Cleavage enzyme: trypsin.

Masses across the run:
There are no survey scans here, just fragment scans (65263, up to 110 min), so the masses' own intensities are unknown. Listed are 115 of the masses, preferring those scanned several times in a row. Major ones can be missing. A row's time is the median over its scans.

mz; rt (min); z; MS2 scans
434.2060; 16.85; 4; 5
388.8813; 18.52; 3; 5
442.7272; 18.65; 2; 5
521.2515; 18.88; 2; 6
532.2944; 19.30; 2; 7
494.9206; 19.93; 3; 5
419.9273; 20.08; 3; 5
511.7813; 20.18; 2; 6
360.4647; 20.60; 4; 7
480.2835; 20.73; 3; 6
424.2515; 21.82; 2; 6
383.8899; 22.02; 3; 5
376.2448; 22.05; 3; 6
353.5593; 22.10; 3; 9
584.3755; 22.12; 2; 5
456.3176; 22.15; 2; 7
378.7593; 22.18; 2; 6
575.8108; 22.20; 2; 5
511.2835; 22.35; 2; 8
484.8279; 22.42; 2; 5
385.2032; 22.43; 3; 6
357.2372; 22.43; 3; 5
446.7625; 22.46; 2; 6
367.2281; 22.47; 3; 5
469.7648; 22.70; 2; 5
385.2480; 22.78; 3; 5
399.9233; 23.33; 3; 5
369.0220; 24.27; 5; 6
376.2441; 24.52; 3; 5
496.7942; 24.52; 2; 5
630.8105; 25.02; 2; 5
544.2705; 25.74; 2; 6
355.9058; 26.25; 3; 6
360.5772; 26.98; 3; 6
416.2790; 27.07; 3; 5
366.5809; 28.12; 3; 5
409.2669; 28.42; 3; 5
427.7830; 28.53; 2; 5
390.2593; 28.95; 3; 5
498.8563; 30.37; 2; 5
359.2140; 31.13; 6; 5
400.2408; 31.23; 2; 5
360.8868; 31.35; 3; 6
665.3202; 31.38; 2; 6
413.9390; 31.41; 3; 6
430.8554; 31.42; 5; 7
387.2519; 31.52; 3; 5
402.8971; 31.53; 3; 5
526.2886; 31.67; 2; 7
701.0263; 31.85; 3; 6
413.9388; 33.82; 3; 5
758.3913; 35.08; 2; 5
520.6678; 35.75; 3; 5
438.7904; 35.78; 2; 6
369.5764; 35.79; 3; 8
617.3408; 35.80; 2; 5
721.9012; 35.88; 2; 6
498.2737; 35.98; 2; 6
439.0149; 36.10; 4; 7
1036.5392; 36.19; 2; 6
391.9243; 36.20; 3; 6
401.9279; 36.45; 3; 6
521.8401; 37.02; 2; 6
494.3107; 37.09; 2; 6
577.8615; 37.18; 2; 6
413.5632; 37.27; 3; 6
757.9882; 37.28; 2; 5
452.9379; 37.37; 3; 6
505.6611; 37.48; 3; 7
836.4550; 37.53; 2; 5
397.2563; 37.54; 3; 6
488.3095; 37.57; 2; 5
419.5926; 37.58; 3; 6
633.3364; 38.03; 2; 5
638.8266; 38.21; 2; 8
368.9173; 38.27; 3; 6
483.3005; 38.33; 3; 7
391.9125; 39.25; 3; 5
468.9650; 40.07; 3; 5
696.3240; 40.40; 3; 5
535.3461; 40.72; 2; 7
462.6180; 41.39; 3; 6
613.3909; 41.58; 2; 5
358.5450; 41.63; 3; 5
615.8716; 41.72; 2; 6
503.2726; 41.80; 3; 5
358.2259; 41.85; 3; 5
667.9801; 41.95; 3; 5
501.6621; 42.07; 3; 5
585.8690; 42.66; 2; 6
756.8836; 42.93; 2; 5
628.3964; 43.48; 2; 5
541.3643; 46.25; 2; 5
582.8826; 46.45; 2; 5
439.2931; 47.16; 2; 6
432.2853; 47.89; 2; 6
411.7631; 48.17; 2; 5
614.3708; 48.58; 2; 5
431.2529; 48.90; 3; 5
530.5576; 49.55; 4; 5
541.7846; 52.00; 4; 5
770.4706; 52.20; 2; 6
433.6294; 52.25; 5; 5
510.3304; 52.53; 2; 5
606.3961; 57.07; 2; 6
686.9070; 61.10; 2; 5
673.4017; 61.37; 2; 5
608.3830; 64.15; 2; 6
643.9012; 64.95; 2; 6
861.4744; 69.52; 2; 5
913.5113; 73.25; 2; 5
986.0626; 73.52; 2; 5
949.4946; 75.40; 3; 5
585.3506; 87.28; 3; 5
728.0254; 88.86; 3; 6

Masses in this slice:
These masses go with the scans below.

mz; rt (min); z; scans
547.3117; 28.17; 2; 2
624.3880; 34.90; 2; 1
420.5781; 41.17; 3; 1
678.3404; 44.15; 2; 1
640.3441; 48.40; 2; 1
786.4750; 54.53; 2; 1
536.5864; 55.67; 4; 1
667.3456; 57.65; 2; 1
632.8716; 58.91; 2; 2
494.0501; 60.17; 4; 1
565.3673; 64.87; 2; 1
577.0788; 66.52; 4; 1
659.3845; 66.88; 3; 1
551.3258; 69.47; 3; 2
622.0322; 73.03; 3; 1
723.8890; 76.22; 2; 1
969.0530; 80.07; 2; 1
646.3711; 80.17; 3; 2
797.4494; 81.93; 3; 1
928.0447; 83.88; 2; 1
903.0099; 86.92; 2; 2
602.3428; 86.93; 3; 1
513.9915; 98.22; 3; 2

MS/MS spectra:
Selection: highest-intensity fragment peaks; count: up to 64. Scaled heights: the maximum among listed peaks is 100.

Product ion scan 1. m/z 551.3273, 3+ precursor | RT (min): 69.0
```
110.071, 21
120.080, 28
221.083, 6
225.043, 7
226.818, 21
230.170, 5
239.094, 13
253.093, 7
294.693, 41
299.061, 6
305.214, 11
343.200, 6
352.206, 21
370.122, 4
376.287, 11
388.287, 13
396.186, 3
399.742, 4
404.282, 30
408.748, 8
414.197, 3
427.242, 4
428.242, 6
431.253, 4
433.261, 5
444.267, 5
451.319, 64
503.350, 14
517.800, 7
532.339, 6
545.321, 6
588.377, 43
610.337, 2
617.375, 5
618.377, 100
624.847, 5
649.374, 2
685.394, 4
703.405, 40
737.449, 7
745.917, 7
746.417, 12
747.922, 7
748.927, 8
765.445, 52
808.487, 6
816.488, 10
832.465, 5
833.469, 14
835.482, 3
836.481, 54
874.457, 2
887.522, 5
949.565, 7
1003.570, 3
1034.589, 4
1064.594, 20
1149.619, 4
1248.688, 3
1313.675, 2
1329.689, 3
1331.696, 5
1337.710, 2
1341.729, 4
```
Suggested sequence: [TMTpro]-VVDFAIDHK[TMTpro]
Probability: 0.99
Ion assignments: 110.071 (imm(H)) | 120.080 (imm(F)) | 253.093 (internal DH) | 294.693 (y2²⁺) | 305.214 (cleaved tag) | 343.200 (y3-H2O²⁺) | 352.206 (y3²⁺) | 376.287 (a1) | 399.742 (y4-H2O²⁺) | 404.282 (b1) | 408.748 (y4²⁺) | 444.267 (y5²⁺) | 451.319 (y1) | 503.350 (b2) | 517.800 (y6²⁺) | 545.321 (precursor-H2O³⁺) | 588.377 (y2) | 618.377 (b3) | 624.847 (y8²⁺) | 685.394 (y3-H2O) | 703.405 (y3) | 737.449 (a4) | 765.445 (b4) | 808.487 (a5) | 816.488 (y4) | 836.481 (b5) | 887.522 (y5) | 949.565 (b6) | 1034.589 (y6) | 1064.594 (b7) | 1149.619 (y7) | 1248.688 (y8)

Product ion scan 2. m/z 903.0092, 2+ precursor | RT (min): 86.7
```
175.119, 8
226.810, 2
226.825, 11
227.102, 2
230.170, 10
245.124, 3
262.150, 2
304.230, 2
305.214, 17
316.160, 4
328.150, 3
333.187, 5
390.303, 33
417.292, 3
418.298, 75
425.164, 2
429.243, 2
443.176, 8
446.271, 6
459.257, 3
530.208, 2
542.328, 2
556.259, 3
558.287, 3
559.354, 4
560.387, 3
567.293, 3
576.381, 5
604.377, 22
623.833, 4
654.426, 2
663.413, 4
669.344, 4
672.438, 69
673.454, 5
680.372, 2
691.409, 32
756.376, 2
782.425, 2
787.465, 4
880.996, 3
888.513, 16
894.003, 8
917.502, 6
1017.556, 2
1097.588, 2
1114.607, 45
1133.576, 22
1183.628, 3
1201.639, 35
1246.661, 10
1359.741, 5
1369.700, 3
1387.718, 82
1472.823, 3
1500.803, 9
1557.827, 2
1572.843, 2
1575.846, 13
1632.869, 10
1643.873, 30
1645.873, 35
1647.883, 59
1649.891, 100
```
Suggested sequence: [TMTpro]-IWSPETDLLLASR
Probability: 0.99
Ion assignments: 175.119 (y1) | 227.102 (internal PE) | 245.124 (y2-NH3) | 262.150 (y2) | 305.214 (cleaved tag) | 316.160 (y3-NH3) | 328.150 (internal PET) | 333.187 (y3) | 390.303 (a1) | 418.298 (b1) | 429.243 (y4-NH3) | 443.176 (internal PETD) | 446.271 (y4) | 542.328 (y5-NH3) | 556.259 (internal PETDL) | 559.354 (y5) | 576.381 (a2) | 604.377 (b2) | 654.426 (y6-H2O) | 663.413 (a3) | 669.344 (internal PETDLL) | 672.438 (y6) | 691.409 (b3) | 787.465 (y7) | 888.513 (y8) | 894.003 (precursor-H2O²⁺) | 917.502 (b5) | 1017.556 (y9) | 1097.588 (y10-NH3) | 1114.607 (y10) | 1133.576 (b7) | 1183.628 (y11-H2O) | 1201.639 (y11) | 1246.661 (b8) | 1359.741 (b9) | 1369.700 (y12-H2O) | 1387.718 (y12) | 1472.823 (b10)

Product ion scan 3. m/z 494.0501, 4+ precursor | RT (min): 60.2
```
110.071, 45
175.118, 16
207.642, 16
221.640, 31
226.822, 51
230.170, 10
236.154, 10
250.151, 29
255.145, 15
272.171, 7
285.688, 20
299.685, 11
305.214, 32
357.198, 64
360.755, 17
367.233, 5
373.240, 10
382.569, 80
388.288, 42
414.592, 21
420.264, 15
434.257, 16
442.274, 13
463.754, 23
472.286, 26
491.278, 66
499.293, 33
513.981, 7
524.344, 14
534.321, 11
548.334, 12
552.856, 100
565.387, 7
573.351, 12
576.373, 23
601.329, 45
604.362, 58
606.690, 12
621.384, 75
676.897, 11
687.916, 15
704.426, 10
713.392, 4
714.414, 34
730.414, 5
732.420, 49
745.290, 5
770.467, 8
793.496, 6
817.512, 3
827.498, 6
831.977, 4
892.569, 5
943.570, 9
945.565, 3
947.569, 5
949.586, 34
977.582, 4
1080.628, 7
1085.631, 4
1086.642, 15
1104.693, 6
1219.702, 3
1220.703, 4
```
Suggested sequence: [TMTpro]-EGLQHGVLDK[TMTpro]LR
Probability: 0.98
Ion assignments: 110.071 (imm(H)) | 175.118 (y1) | 305.214 (cleaved tag) | 360.755 (y3²⁺) | 414.592 (y8³⁺) | 434.257 (b1) | 463.754 (b6²⁺) | 491.278 (b2) | 513.981 (y11³⁺) | 524.344 (y6²⁺) | 548.334 (internal DK[TMTpro]) | 552.856 (y7²⁺) | 576.373 (a3) | 604.362 (b3) | 621.384 (y8²⁺) | 676.897 (y9-NH3²⁺) | 704.426 (a4) | 714.414 (b4-H2O) | 732.420 (b4) | 770.467 (y11²⁺)
Probably mixed in: [TMTpro]-HGVDK[TMTpro]LLEVTPR, charge 4, m/z 493.80; its peaks: 272.171 (y2) | 472.286 (y4) | 499.293 (b2) | 601.329 (y5) | 713.392 (b4) | 827.498 (y7)

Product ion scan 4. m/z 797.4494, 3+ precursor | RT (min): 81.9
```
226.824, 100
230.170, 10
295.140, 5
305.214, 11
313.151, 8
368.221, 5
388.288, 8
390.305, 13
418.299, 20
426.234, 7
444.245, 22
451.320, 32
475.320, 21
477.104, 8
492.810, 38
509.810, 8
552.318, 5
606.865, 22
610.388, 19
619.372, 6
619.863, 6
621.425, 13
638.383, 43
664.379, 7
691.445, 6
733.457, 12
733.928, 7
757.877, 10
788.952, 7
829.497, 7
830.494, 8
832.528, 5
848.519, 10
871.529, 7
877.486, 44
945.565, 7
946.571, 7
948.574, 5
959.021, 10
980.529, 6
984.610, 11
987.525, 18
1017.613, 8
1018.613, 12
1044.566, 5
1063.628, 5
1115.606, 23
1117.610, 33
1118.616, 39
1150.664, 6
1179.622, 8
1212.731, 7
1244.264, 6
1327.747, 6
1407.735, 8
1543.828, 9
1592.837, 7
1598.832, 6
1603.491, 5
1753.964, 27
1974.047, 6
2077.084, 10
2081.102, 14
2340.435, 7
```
Suggested sequence: none found

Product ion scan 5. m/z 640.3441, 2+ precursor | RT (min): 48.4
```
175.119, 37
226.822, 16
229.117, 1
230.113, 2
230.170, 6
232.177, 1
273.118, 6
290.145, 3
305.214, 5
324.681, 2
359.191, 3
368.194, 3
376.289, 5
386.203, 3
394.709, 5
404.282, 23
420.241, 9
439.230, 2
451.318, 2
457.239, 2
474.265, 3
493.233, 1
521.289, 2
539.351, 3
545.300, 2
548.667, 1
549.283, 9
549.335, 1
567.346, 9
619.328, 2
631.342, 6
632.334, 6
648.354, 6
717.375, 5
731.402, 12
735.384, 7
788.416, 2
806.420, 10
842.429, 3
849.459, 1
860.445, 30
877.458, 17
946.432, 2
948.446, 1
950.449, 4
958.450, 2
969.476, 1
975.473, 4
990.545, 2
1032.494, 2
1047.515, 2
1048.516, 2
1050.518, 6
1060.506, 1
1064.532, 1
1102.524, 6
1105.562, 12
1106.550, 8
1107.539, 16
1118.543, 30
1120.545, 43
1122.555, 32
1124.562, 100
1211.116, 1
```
Suggested sequence: [TMTpro]-DEVSAALDR
Probability: 0.99
Ion assignments: 175.119 (y1) | 230.113 (internal SAA) | 273.118 (y2-NH3) | 290.145 (y2) | 305.214 (cleaved tag) | 386.203 (y3-NH3) | 420.241 (b1) | 457.239 (y4-NH3) | 474.265 (y4) | 521.289 (a2) | 545.300 (y5) | 549.283 (b2) | 631.342 (precursor-H2O²⁺) | 632.334 (y6) | 648.354 (b3) | 717.375 (b4-H2O) | 731.402 (y7) | 735.384 (b4) | 788.416 (b5-H2O) | 806.420 (b5) | 842.429 (y8-H2O) | 849.459 (a6) | 860.445 (y8) | 877.458 (b6) | 990.545 (b7) | 1105.562 (b8)

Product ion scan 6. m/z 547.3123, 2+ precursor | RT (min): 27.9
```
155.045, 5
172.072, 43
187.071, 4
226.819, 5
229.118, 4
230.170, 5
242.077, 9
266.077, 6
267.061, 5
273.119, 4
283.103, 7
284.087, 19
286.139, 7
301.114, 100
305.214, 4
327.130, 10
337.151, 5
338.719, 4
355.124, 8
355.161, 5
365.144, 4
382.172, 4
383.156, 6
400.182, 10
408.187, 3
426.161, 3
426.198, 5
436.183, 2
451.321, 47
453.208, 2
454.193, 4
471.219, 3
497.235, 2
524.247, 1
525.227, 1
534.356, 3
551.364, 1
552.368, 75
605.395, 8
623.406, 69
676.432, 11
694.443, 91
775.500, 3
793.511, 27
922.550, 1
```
Suggested sequence: NGEVAATK[TMTpro]
Probability: 0.99
Ion assignments: 155.045 (b2-NH3) | 172.072 (b2) | 187.071 (internal GE) | 229.118 (internal EV) | 273.119 (a3) | 283.103 (b3-H2O) | 284.087 (b3-NH3) | 286.139 (internal GEV) | 301.114 (b3) | 305.214 (cleaved tag) | 338.719 (y4-H2O²⁺) | 382.172 (b4-H2O) | 383.156 (b4-NH3) | 400.182 (b4) | 451.321 (y1) | 453.208 (b5-H2O) | 454.193 (b5-NH3) | 471.219 (b5) | 524.247 (b6-H2O) | 525.227 (b6-NH3) | 534.356 (y2-H2O) | 552.368 (y2) | 605.395 (y3-H2O) | 623.406 (y3) | 676.432 (y4-H2O) | 694.443 (y4) | 775.500 (y5-H2O) | 793.511 (y5) | 922.550 (y6)

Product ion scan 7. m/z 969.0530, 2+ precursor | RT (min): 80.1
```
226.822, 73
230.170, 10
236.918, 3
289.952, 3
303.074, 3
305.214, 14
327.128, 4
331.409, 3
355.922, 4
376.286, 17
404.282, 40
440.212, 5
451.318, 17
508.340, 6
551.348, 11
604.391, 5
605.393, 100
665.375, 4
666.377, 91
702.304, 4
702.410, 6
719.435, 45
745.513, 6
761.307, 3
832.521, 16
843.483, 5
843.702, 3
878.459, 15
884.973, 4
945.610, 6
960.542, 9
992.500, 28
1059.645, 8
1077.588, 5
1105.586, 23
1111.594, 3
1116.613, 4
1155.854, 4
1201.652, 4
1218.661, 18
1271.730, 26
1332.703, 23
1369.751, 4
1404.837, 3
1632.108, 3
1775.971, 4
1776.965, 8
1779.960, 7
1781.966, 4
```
Suggested sequence: [TMTpro]-VFDPDNIINPGK[TMTpro]
Probability: 0.99
Ion assignments: 305.214 (cleaved tag) | 327.128 (internal PDN) | 376.286 (a1) | 404.282 (b1) | 440.212 (internal PDNI) | 451.318 (y1) | 508.340 (y2) | 551.348 (b2) | 605.393 (y3) | 666.377 (b3) | 702.410 (y4-NH3) | 719.435 (y4) | 832.521 (y5) | 878.459 (b5) | 945.610 (y6) | 960.542 (precursor-NH3²⁺) | 992.500 (b6) | 1059.645 (y7) | 1077.588 (a7) | 1105.586 (b7) | 1201.652 (b8-NH3) | 1218.661 (b8) | 1271.730 (y9) | 1332.703 (b9)

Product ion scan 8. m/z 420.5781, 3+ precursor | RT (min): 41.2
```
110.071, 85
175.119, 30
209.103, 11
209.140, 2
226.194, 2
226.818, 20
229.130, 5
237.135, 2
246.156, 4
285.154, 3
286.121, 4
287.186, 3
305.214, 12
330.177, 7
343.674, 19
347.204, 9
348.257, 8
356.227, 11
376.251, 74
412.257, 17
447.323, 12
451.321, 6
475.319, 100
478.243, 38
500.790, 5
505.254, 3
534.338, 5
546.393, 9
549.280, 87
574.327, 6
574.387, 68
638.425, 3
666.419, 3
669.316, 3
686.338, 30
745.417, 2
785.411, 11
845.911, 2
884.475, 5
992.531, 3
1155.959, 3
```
Suggested sequence: [TMTpro]-AVVHAMTAR
Probability: 0.99
Ion assignments: 110.071 (imm(H)) | 175.119 (y1) | 209.103 (internal HA) | 209.140 (internal VH-CO) | 229.130 (y2-NH3) | 237.135 (internal VH) | 246.156 (y2) | 305.214 (cleaved tag) | 330.177 (y3-NH3) | 343.674 (y6²⁺) | 347.204 (y3) | 348.257 (a1) | 356.227 (b4²⁺) | 376.251 (b1) | 447.323 (a2) | 475.319 (b2) | 478.243 (y4) | 546.393 (a3) | 549.280 (y5) | 574.387 (b3) | 669.316 (y6-NH3) | 686.338 (y6) | 785.411 (y7) | 884.475 (y8)

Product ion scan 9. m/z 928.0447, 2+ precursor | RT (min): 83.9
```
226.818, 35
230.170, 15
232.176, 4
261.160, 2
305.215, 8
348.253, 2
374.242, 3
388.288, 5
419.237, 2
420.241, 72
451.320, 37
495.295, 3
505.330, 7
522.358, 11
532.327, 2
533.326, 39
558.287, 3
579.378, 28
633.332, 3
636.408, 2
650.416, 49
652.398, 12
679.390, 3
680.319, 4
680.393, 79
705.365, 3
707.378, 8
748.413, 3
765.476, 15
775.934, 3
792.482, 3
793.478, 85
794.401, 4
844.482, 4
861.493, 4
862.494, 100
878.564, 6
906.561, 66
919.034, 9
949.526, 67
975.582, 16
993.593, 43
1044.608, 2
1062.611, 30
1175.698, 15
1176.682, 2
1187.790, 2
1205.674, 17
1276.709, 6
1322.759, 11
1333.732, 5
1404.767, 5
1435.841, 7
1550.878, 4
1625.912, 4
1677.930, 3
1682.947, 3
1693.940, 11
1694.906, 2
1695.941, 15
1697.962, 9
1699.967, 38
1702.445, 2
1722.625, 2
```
Suggested sequence: [TMTpro]-DIFLLSPDAGAK[TMTpro]
Probability: 0.90
Ion assignments: 261.160 (internal IF) | 305.215 (cleaved tag) | 374.242 (internal IFL) | 420.241 (b1) | 451.320 (y1) | 505.330 (a2) | 522.358 (y2) | 533.326 (b2) | 579.378 (y3) | 650.416 (y4) | 652.398 (a3) | 680.393 (b3) | 748.413 (y5-NH3) | 793.478 (b4) | 844.482 (y6-H2O) | 862.494 (y6) | 878.564 (a5) | 906.561 (b5) | 919.034 (precursor-H2O²⁺) | 949.526 (y7) | 975.582 (b6-H2O) | 993.593 (b6) | 1044.608 (y8-H2O) | 1062.611 (y8) | 1175.698 (y9) | 1205.674 (b8) | 1276.709 (b9) | 1322.759 (y10) | 1333.732 (b10) | 1404.767 (b11) | 1435.841 (y11)

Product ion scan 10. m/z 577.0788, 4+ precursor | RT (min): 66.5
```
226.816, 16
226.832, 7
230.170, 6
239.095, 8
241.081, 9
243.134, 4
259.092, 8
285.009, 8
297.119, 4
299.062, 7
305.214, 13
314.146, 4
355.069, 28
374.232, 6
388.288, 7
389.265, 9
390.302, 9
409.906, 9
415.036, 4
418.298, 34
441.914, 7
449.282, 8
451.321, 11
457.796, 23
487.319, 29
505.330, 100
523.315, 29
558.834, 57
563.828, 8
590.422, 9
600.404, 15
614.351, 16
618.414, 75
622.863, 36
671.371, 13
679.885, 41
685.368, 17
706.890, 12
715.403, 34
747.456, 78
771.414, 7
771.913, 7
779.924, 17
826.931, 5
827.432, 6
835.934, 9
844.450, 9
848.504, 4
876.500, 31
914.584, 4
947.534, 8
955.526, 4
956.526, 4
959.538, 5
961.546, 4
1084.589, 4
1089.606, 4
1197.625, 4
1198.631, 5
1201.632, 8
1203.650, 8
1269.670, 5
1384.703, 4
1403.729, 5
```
Suggested sequence: [TMTpro]-LSLEEANQAMHGLRK[TMTpro]
Probability: 0.99
Ion assignments: 241.081 (internal EE-H2O) | 243.134 (internal LE) | 259.092 (internal EE) | 305.214 (cleaved tag) | 314.146 (internal ANQ) | 389.265 (y4²⁺) | 390.302 (a1) | 418.298 (b1) | 449.282 (y5-NH3²⁺) | 451.321 (y1) | 457.796 (y5²⁺) | 487.319 (b2-H2O) | 505.330 (b2) | 523.315 (y6²⁺) | 558.834 (y7²⁺) | 590.422 (a3) | 600.404 (b3-H2O) | 614.351 (y8-NH3²⁺) | 618.414 (b3) | 622.863 (y8²⁺) | 671.371 (y9-NH3²⁺) | 679.885 (y9²⁺) | 706.890 (y10-NH3²⁺) | 715.403 (y10²⁺) | 747.456 (b4) | 771.414 (y11-NH3²⁺) | 771.913 (y11-NH3²⁺+i) | 779.924 (y11²⁺) | 835.934 (y12-NH3²⁺) | 844.450 (y12²⁺) | 848.504 (a5) | 876.500 (b5) | 914.584 (y5) | 947.534 (b6)

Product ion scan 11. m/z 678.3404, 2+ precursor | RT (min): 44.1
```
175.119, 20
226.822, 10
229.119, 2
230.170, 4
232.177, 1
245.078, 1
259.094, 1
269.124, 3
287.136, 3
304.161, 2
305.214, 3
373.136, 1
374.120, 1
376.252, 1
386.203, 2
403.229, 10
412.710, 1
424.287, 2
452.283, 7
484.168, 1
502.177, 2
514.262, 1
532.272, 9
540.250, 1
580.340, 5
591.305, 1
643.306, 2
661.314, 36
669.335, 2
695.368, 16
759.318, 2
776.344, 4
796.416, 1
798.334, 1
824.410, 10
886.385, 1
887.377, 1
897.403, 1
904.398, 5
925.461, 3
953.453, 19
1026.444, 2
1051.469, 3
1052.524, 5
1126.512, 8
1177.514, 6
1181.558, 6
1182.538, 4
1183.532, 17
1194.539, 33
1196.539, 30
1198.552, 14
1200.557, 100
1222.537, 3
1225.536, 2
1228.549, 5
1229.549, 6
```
Suggested sequence: [TMTpro]-FQDEEVQ[Deamidated]R
Probability: 0.99
Ion assignments: 175.119 (y1) | 287.136 (y2-NH3) | 304.161 (y2) | 305.214 (cleaved tag) | 373.136 (internal QDE) | 374.120 (internal DEE) | 386.203 (y3-NH3) | 403.229 (y3) | 424.287 (a1) | 452.283 (b1) | 502.177 (internal QDEE) | 514.262 (y4-H2O) | 532.272 (y4) | 580.340 (b2) | 643.306 (y5-H2O) | 661.314 (y5) | 669.335 (precursor-H2O²⁺) | 695.368 (b3) | 759.318 (y6-NH3) | 776.344 (y6) | 796.416 (a4) | 824.410 (b4) | 886.385 (y7-H2O) | 887.377 (y7-NH3) | 904.398 (y7) | 925.461 (a5) | 953.453 (b5) | 1052.524 (b6) | 1181.558 (b7)

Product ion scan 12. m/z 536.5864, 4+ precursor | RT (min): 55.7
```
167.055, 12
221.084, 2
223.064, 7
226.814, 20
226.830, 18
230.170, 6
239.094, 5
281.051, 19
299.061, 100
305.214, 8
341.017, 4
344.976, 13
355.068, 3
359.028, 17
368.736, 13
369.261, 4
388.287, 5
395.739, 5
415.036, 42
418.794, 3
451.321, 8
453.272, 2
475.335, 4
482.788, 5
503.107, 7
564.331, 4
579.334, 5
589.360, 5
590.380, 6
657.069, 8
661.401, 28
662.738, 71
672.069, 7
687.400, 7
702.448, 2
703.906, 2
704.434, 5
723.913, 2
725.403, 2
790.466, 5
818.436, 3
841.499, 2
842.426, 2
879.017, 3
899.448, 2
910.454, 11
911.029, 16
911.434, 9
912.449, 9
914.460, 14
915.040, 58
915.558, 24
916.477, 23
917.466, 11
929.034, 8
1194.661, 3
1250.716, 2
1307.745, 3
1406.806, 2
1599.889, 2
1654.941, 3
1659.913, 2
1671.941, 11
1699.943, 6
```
Suggested sequence: [TMTpro]-K[TMTpro]VITELDK[TMTpro]ER
Probability: 0.90
Ion assignments: 305.214 (cleaved tag) | 368.736 (y3²⁺) | 369.261 (b1²⁺) | 418.794 (b2²⁺) | 475.335 (b3²⁺) | 482.788 (y5²⁺) | 590.380 (b5²⁺) | 657.069 (b9³⁺) | 703.906 (y9²⁺) | 704.434 (b7²⁺) | 1194.661 (y7) | 1307.745 (y8) | 1406.806 (y9)

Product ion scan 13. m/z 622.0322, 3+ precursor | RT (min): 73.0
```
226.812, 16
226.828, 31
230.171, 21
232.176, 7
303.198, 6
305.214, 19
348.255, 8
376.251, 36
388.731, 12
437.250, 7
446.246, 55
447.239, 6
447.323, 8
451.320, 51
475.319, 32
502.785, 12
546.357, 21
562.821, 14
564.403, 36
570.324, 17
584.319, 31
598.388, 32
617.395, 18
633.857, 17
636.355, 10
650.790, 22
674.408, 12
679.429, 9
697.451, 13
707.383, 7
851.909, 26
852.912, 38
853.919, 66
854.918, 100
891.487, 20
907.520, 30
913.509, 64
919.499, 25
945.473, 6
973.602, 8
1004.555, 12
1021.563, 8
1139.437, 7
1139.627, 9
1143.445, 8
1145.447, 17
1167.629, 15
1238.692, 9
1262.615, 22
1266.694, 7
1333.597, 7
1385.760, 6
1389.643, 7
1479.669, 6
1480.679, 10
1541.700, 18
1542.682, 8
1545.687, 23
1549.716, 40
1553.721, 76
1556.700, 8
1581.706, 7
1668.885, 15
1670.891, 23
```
Suggested sequence: [TMTpro]-RISDDLYVFK[TMTpro]
Probability: 0.99
Ion assignments: 305.214 (cleaved tag) | 388.731 (b4²⁺) | 446.246 (b5²⁺) | 451.320 (y1) | 502.785 (b6²⁺) | 584.319 (b7²⁺) | 598.388 (y2) | 633.857 (b8²⁺) | 697.451 (y3) | 707.383 (b9²⁺) | 891.487 (b5) | 973.602 (y5) | 1004.555 (b6) | 1139.627 (a7) | 1167.629 (b7) | 1266.694 (b8) | 1385.760 (y9-H2O)

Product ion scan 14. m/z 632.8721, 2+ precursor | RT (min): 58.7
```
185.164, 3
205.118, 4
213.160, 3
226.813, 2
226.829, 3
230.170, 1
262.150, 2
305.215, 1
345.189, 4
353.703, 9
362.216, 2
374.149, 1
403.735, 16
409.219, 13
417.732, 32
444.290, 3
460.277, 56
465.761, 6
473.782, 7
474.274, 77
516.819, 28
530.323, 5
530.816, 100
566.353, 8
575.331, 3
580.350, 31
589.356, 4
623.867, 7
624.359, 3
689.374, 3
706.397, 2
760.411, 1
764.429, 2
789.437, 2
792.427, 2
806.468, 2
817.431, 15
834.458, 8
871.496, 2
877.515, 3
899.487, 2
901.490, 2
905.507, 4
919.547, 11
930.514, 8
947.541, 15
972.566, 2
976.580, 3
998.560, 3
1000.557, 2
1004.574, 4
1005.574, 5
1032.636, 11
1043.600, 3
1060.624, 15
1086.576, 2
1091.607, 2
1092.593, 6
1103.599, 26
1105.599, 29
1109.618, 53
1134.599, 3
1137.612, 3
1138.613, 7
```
Suggested sequence: [TMTpro]-RMNQLLVS
Probability: 0.70
Ion assignments: 185.164 (internal LV-CO) | 205.118 (y2) | 213.160 (internal LV) | 305.215 (cleaved tag) | 374.149 (internal MNQ) | 409.219 (b4-NH3²⁺) | 417.732 (b4²⁺) | 465.761 (b5-NH3²⁺) | 474.274 (b5²⁺) | 530.816 (b6²⁺) | 575.331 (b2-NH3) | 580.350 (b7²⁺) | 623.867 (precursor-H2O²⁺) | 624.359 (precursor-NH3²⁺) | 689.374 (b3-NH3) | 706.397 (b3) | 806.468 (a4) | 817.431 (b4-NH3) | 834.458 (b4) | 919.547 (a5) | 930.514 (b5-NH3) | 947.541 (b5) | 1032.636 (a6) | 1043.600 (b6-NH3) | 1060.624 (b6)

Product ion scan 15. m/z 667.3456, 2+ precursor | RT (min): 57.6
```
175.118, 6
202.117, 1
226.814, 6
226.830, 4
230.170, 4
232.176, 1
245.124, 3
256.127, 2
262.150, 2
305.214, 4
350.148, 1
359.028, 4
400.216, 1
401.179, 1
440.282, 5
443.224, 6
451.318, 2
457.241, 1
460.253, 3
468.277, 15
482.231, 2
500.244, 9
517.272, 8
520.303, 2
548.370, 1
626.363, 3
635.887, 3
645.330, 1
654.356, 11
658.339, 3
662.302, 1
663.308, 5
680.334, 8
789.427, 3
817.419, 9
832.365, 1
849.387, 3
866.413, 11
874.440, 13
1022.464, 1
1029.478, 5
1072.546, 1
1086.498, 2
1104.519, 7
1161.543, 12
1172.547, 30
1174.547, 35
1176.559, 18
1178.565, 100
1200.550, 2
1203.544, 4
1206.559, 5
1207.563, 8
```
Suggested sequence: [TMTpro]-YWYGPTSR
Probability: 0.99
Ion assignments: 175.118 (y1) | 245.124 (y2-NH3) | 256.127 (internal GPT) | 262.150 (y2) | 305.214 (cleaved tag) | 440.282 (a1) | 443.224 (y4-NH3) | 460.253 (y4) | 468.277 (b1) | 500.244 (y5-NH3) | 517.272 (y5) | 626.363 (a2) | 654.356 (b2) | 658.339 (precursor-H2O²⁺) | 663.308 (y6-NH3) | 680.334 (y6) | 789.427 (a3) | 817.419 (b3) | 849.387 (y7-NH3) | 866.413 (y7) | 874.440 (b4) | 1072.546 (b6)

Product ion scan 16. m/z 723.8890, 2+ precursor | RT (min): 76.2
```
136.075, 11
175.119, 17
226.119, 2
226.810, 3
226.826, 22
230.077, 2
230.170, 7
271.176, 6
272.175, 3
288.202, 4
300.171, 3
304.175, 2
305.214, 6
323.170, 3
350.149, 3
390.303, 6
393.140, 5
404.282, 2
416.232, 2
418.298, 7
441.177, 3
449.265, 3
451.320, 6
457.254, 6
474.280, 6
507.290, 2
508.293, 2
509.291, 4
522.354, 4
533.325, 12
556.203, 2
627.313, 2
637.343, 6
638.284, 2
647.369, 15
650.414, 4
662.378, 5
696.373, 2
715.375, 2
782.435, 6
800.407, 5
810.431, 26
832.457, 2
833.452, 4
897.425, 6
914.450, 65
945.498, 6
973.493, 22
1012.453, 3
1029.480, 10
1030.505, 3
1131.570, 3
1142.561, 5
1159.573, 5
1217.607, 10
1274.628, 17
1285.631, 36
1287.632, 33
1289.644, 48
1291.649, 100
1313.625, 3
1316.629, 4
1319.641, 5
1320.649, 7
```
Suggested sequence: [TMTpro]-IDNYYWLR
Probability: 0.99
Ion assignments: 136.075 (imm(Y)) | 175.119 (y1) | 271.176 (y2-NH3) | 288.202 (y2) | 305.214 (cleaved tag) | 390.303 (a1) | 393.140 (internal DNY) | 418.298 (b1) | 441.177 (internal NYY) | 457.254 (y3-NH3) | 474.280 (y3) | 533.325 (b2) | 556.203 (internal DNYY) | 637.343 (y4) | 647.369 (b3) | 715.375 (precursor-NH3²⁺) | 782.435 (a4) | 800.407 (y5) | 810.431 (b4) | 897.425 (y6-NH3) | 914.450 (y6) | 945.498 (a5) | 973.493 (b5) | 1012.453 (y7-NH3) | 1029.480 (y7) | 1131.570 (a6) | 1159.573 (b6)

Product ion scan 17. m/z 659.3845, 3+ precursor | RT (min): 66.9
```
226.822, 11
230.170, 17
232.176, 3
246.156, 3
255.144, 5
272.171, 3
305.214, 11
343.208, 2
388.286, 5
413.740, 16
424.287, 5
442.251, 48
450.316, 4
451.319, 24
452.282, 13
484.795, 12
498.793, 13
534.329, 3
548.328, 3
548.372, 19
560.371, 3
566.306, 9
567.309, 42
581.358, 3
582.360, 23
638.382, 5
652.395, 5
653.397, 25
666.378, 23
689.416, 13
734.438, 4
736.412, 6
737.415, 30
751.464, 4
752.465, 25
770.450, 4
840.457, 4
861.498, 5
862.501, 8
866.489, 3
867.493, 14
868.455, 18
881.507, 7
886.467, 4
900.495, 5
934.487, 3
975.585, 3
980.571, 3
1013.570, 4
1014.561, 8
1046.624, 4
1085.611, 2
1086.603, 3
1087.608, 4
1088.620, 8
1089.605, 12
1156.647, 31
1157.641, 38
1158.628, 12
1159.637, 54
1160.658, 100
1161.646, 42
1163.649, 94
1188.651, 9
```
Suggested sequence: [TMTpro]-ALAEHGIVFGEPK[TMTpro]
Probability: 0.99
Ion assignments: 305.214 (cleaved tag) | 413.740 (b5²⁺) | 442.251 (b6²⁺) | 451.319 (y1) | 498.793 (b7²⁺) | 548.328 (b8²⁺) | 548.372 (y2) | 560.371 (b3) | 689.416 (b4) | 734.438 (y4) | 881.507 (y5) | 980.571 (y6)

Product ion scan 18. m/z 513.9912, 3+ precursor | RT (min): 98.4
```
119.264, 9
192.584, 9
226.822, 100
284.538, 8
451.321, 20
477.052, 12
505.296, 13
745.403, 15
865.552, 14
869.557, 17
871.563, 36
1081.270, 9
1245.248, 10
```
Suggested sequence: unknown

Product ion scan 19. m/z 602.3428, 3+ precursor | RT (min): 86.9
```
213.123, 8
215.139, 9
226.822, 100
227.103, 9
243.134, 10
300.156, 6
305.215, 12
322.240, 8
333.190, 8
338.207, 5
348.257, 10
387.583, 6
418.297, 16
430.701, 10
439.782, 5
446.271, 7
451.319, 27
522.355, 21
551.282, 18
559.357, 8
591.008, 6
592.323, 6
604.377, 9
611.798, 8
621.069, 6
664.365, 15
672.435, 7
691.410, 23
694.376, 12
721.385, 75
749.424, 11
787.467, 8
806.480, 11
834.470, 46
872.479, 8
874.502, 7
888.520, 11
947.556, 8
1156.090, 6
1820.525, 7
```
Same neutral mass as scan 2, at another charge and at about the same time. The peaks in common include scan 2's b2, b3, y3, y4, y5, y6, y7 and y8.
Suggested sequence: [TMTpro]-IWSPETDLLLASR
Probability: 0.99
Ion assignments: 305.215 (cleaved tag) | 333.190 (y3) | 418.297 (b1) | 446.271 (y4) | 559.357 (y5) | 592.323 (y11-H2O²⁺) | 604.377 (b2) | 672.435 (y6) | 691.410 (b3) | 694.376 (y12²⁺) | 787.467 (y7) | 888.520 (y8)

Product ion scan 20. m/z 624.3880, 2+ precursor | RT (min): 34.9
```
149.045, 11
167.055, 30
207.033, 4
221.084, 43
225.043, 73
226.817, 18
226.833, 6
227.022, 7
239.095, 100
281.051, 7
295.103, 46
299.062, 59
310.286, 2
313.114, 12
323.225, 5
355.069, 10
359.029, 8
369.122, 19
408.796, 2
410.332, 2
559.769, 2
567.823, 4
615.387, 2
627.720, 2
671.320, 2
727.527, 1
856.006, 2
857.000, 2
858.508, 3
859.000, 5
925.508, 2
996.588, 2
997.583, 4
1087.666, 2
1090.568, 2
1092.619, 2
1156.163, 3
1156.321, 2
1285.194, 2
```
Suggested sequence: unassigned

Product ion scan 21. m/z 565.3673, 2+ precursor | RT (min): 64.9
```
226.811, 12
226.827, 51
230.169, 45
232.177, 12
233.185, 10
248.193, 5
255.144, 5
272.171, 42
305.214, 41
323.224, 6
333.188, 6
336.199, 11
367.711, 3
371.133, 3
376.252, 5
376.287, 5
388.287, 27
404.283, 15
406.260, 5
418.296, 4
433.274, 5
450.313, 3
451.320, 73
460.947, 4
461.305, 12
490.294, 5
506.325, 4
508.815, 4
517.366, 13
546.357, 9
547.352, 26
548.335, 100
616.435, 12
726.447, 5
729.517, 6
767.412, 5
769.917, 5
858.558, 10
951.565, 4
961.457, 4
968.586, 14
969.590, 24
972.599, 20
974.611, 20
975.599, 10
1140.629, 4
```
Suggested sequence: [TMTpro]-VIVLEPR
Probability: 0.75
Close rivals: [TMTpro]-VLVLEPR (0.20)
Ion assignments for the first candidate: 255.144 (y2-NH3) | 272.171 (y2) | 305.214 (cleaved tag) | 376.287 (a1) | 404.283 (b1) | 517.366 (b2) | 616.435 (b3) | 726.447 (y6) | 729.517 (b4) | 858.558 (b5)

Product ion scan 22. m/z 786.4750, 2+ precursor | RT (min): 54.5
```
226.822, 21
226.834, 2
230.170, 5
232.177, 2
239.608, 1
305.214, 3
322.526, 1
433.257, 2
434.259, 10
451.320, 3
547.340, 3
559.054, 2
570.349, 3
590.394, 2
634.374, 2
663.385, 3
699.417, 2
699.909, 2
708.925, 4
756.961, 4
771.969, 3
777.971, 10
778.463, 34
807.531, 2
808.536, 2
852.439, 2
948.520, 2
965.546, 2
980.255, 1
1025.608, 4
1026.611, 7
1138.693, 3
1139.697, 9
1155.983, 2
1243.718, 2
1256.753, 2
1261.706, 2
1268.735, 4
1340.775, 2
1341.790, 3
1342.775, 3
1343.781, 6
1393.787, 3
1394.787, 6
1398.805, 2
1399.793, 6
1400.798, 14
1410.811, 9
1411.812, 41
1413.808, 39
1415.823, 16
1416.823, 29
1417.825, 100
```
Suggested sequence: [TMTpro]-EISMSIK[TMTpro]R
Probability: 0.90
Ion assignments: 305.214 (cleaved tag) | 434.259 (b1) | 547.340 (b2) | 590.394 (y2-NH3) | 634.374 (b3) | 699.417 (b7²⁺) | 777.971 (precursor-NH3²⁺) | 807.531 (y4) | 808.536 (y4+i) | 852.439 (b5) | 965.546 (b6) | 1025.608 (y6) | 1138.693 (y7)

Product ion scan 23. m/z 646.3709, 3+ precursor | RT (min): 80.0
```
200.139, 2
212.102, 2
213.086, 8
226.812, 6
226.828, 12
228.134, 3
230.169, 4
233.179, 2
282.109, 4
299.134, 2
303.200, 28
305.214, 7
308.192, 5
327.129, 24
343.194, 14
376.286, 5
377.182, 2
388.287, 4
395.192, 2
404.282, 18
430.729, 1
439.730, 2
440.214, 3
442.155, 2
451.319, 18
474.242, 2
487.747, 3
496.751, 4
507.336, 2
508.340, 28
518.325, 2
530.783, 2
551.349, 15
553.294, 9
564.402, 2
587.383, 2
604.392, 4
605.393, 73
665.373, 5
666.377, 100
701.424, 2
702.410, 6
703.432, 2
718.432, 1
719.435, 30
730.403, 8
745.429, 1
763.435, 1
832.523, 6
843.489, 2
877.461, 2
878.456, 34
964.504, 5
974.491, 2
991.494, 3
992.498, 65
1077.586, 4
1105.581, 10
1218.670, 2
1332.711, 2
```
The same neutral mass as scan 7, in a different charge state and at about the same time. Shared peaks include scan 7's b7, b8, b9, y1, y2, y3, y4 and y5.
Suggested sequence: [TMTpro]-VFDPDNIINPGK[TMTpro]
Probability: 0.99
Ion assignments: 200.139 (internal NI-CO) | 212.102 (internal NP) | 213.086 (internal DP) | 228.134 (internal NI) | 303.200 (y3²⁺) | 305.214 (cleaved tag) | 327.129 (internal PDN) | 376.286 (a1) | 404.282 (b1) | 440.214 (internal PDNI) | 442.155 (internal DPDN) | 451.319 (y1) | 508.340 (y2) | 551.349 (b2) | 553.294 (internal PDNII) | 587.383 (y3-H2O) | 605.393 (y3) | 666.377 (b3) | 701.424 (y4-H2O) | 702.410 (y4-NH3) | 719.435 (y4) | 763.435 (b4) | 832.523 (y5) | 878.456 (b5) | 964.504 (a6) | 974.491 (b6-H2O) | 992.498 (b6) | 1077.586 (a7) | 1105.581 (b7) | 1218.670 (b8) | 1332.711 (b9)

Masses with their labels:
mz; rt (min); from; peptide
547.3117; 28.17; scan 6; NGEVAATK[TMTpro]
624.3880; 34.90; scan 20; unassigned
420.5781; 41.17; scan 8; [TMTpro]-AVVHAMTAR
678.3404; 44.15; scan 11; [TMTpro]-FQDEEVQ[Deamidated]R
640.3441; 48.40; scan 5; [TMTpro]-DEVSAALDR
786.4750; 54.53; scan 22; [TMTpro]-EISMSIK[TMTpro]R
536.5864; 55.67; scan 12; [TMTpro]-K[TMTpro]VITELDK[TMTpro]ER
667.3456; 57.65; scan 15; [TMTpro]-YWYGPTSR
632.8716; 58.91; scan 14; [TMTpro]-RMNQLLVS (uncertain)
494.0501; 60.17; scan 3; [TMTpro]-EGLQHGVLDK[TMTpro]LR
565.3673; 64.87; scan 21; [TMTpro]-VIVLEPR (I or L uncertain)
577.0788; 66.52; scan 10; [TMTpro]-LSLEEANQAMHGLRK[TMTpro]
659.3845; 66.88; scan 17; [TMTpro]-ALAEHGIVFGEPK[TMTpro]
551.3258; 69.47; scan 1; [TMTpro]-VVDFAIDHK[TMTpro]
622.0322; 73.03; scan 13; [TMTpro]-RISDDLYVFK[TMTpro]
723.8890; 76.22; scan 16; [TMTpro]-IDNYYWLR
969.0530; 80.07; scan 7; [TMTpro]-VFDPDNIINPGK[TMTpro]
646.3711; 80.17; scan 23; [TMTpro]-VFDPDNIINPGK[TMTpro]
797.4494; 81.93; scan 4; unassigned
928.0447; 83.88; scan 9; [TMTpro]-DIFLLSPDAGAK[TMTpro]
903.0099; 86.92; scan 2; [TMTpro]-IWSPETDLLLASR
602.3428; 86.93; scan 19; [TMTpro]-IWSPETDLLLASR
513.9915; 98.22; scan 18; unassigned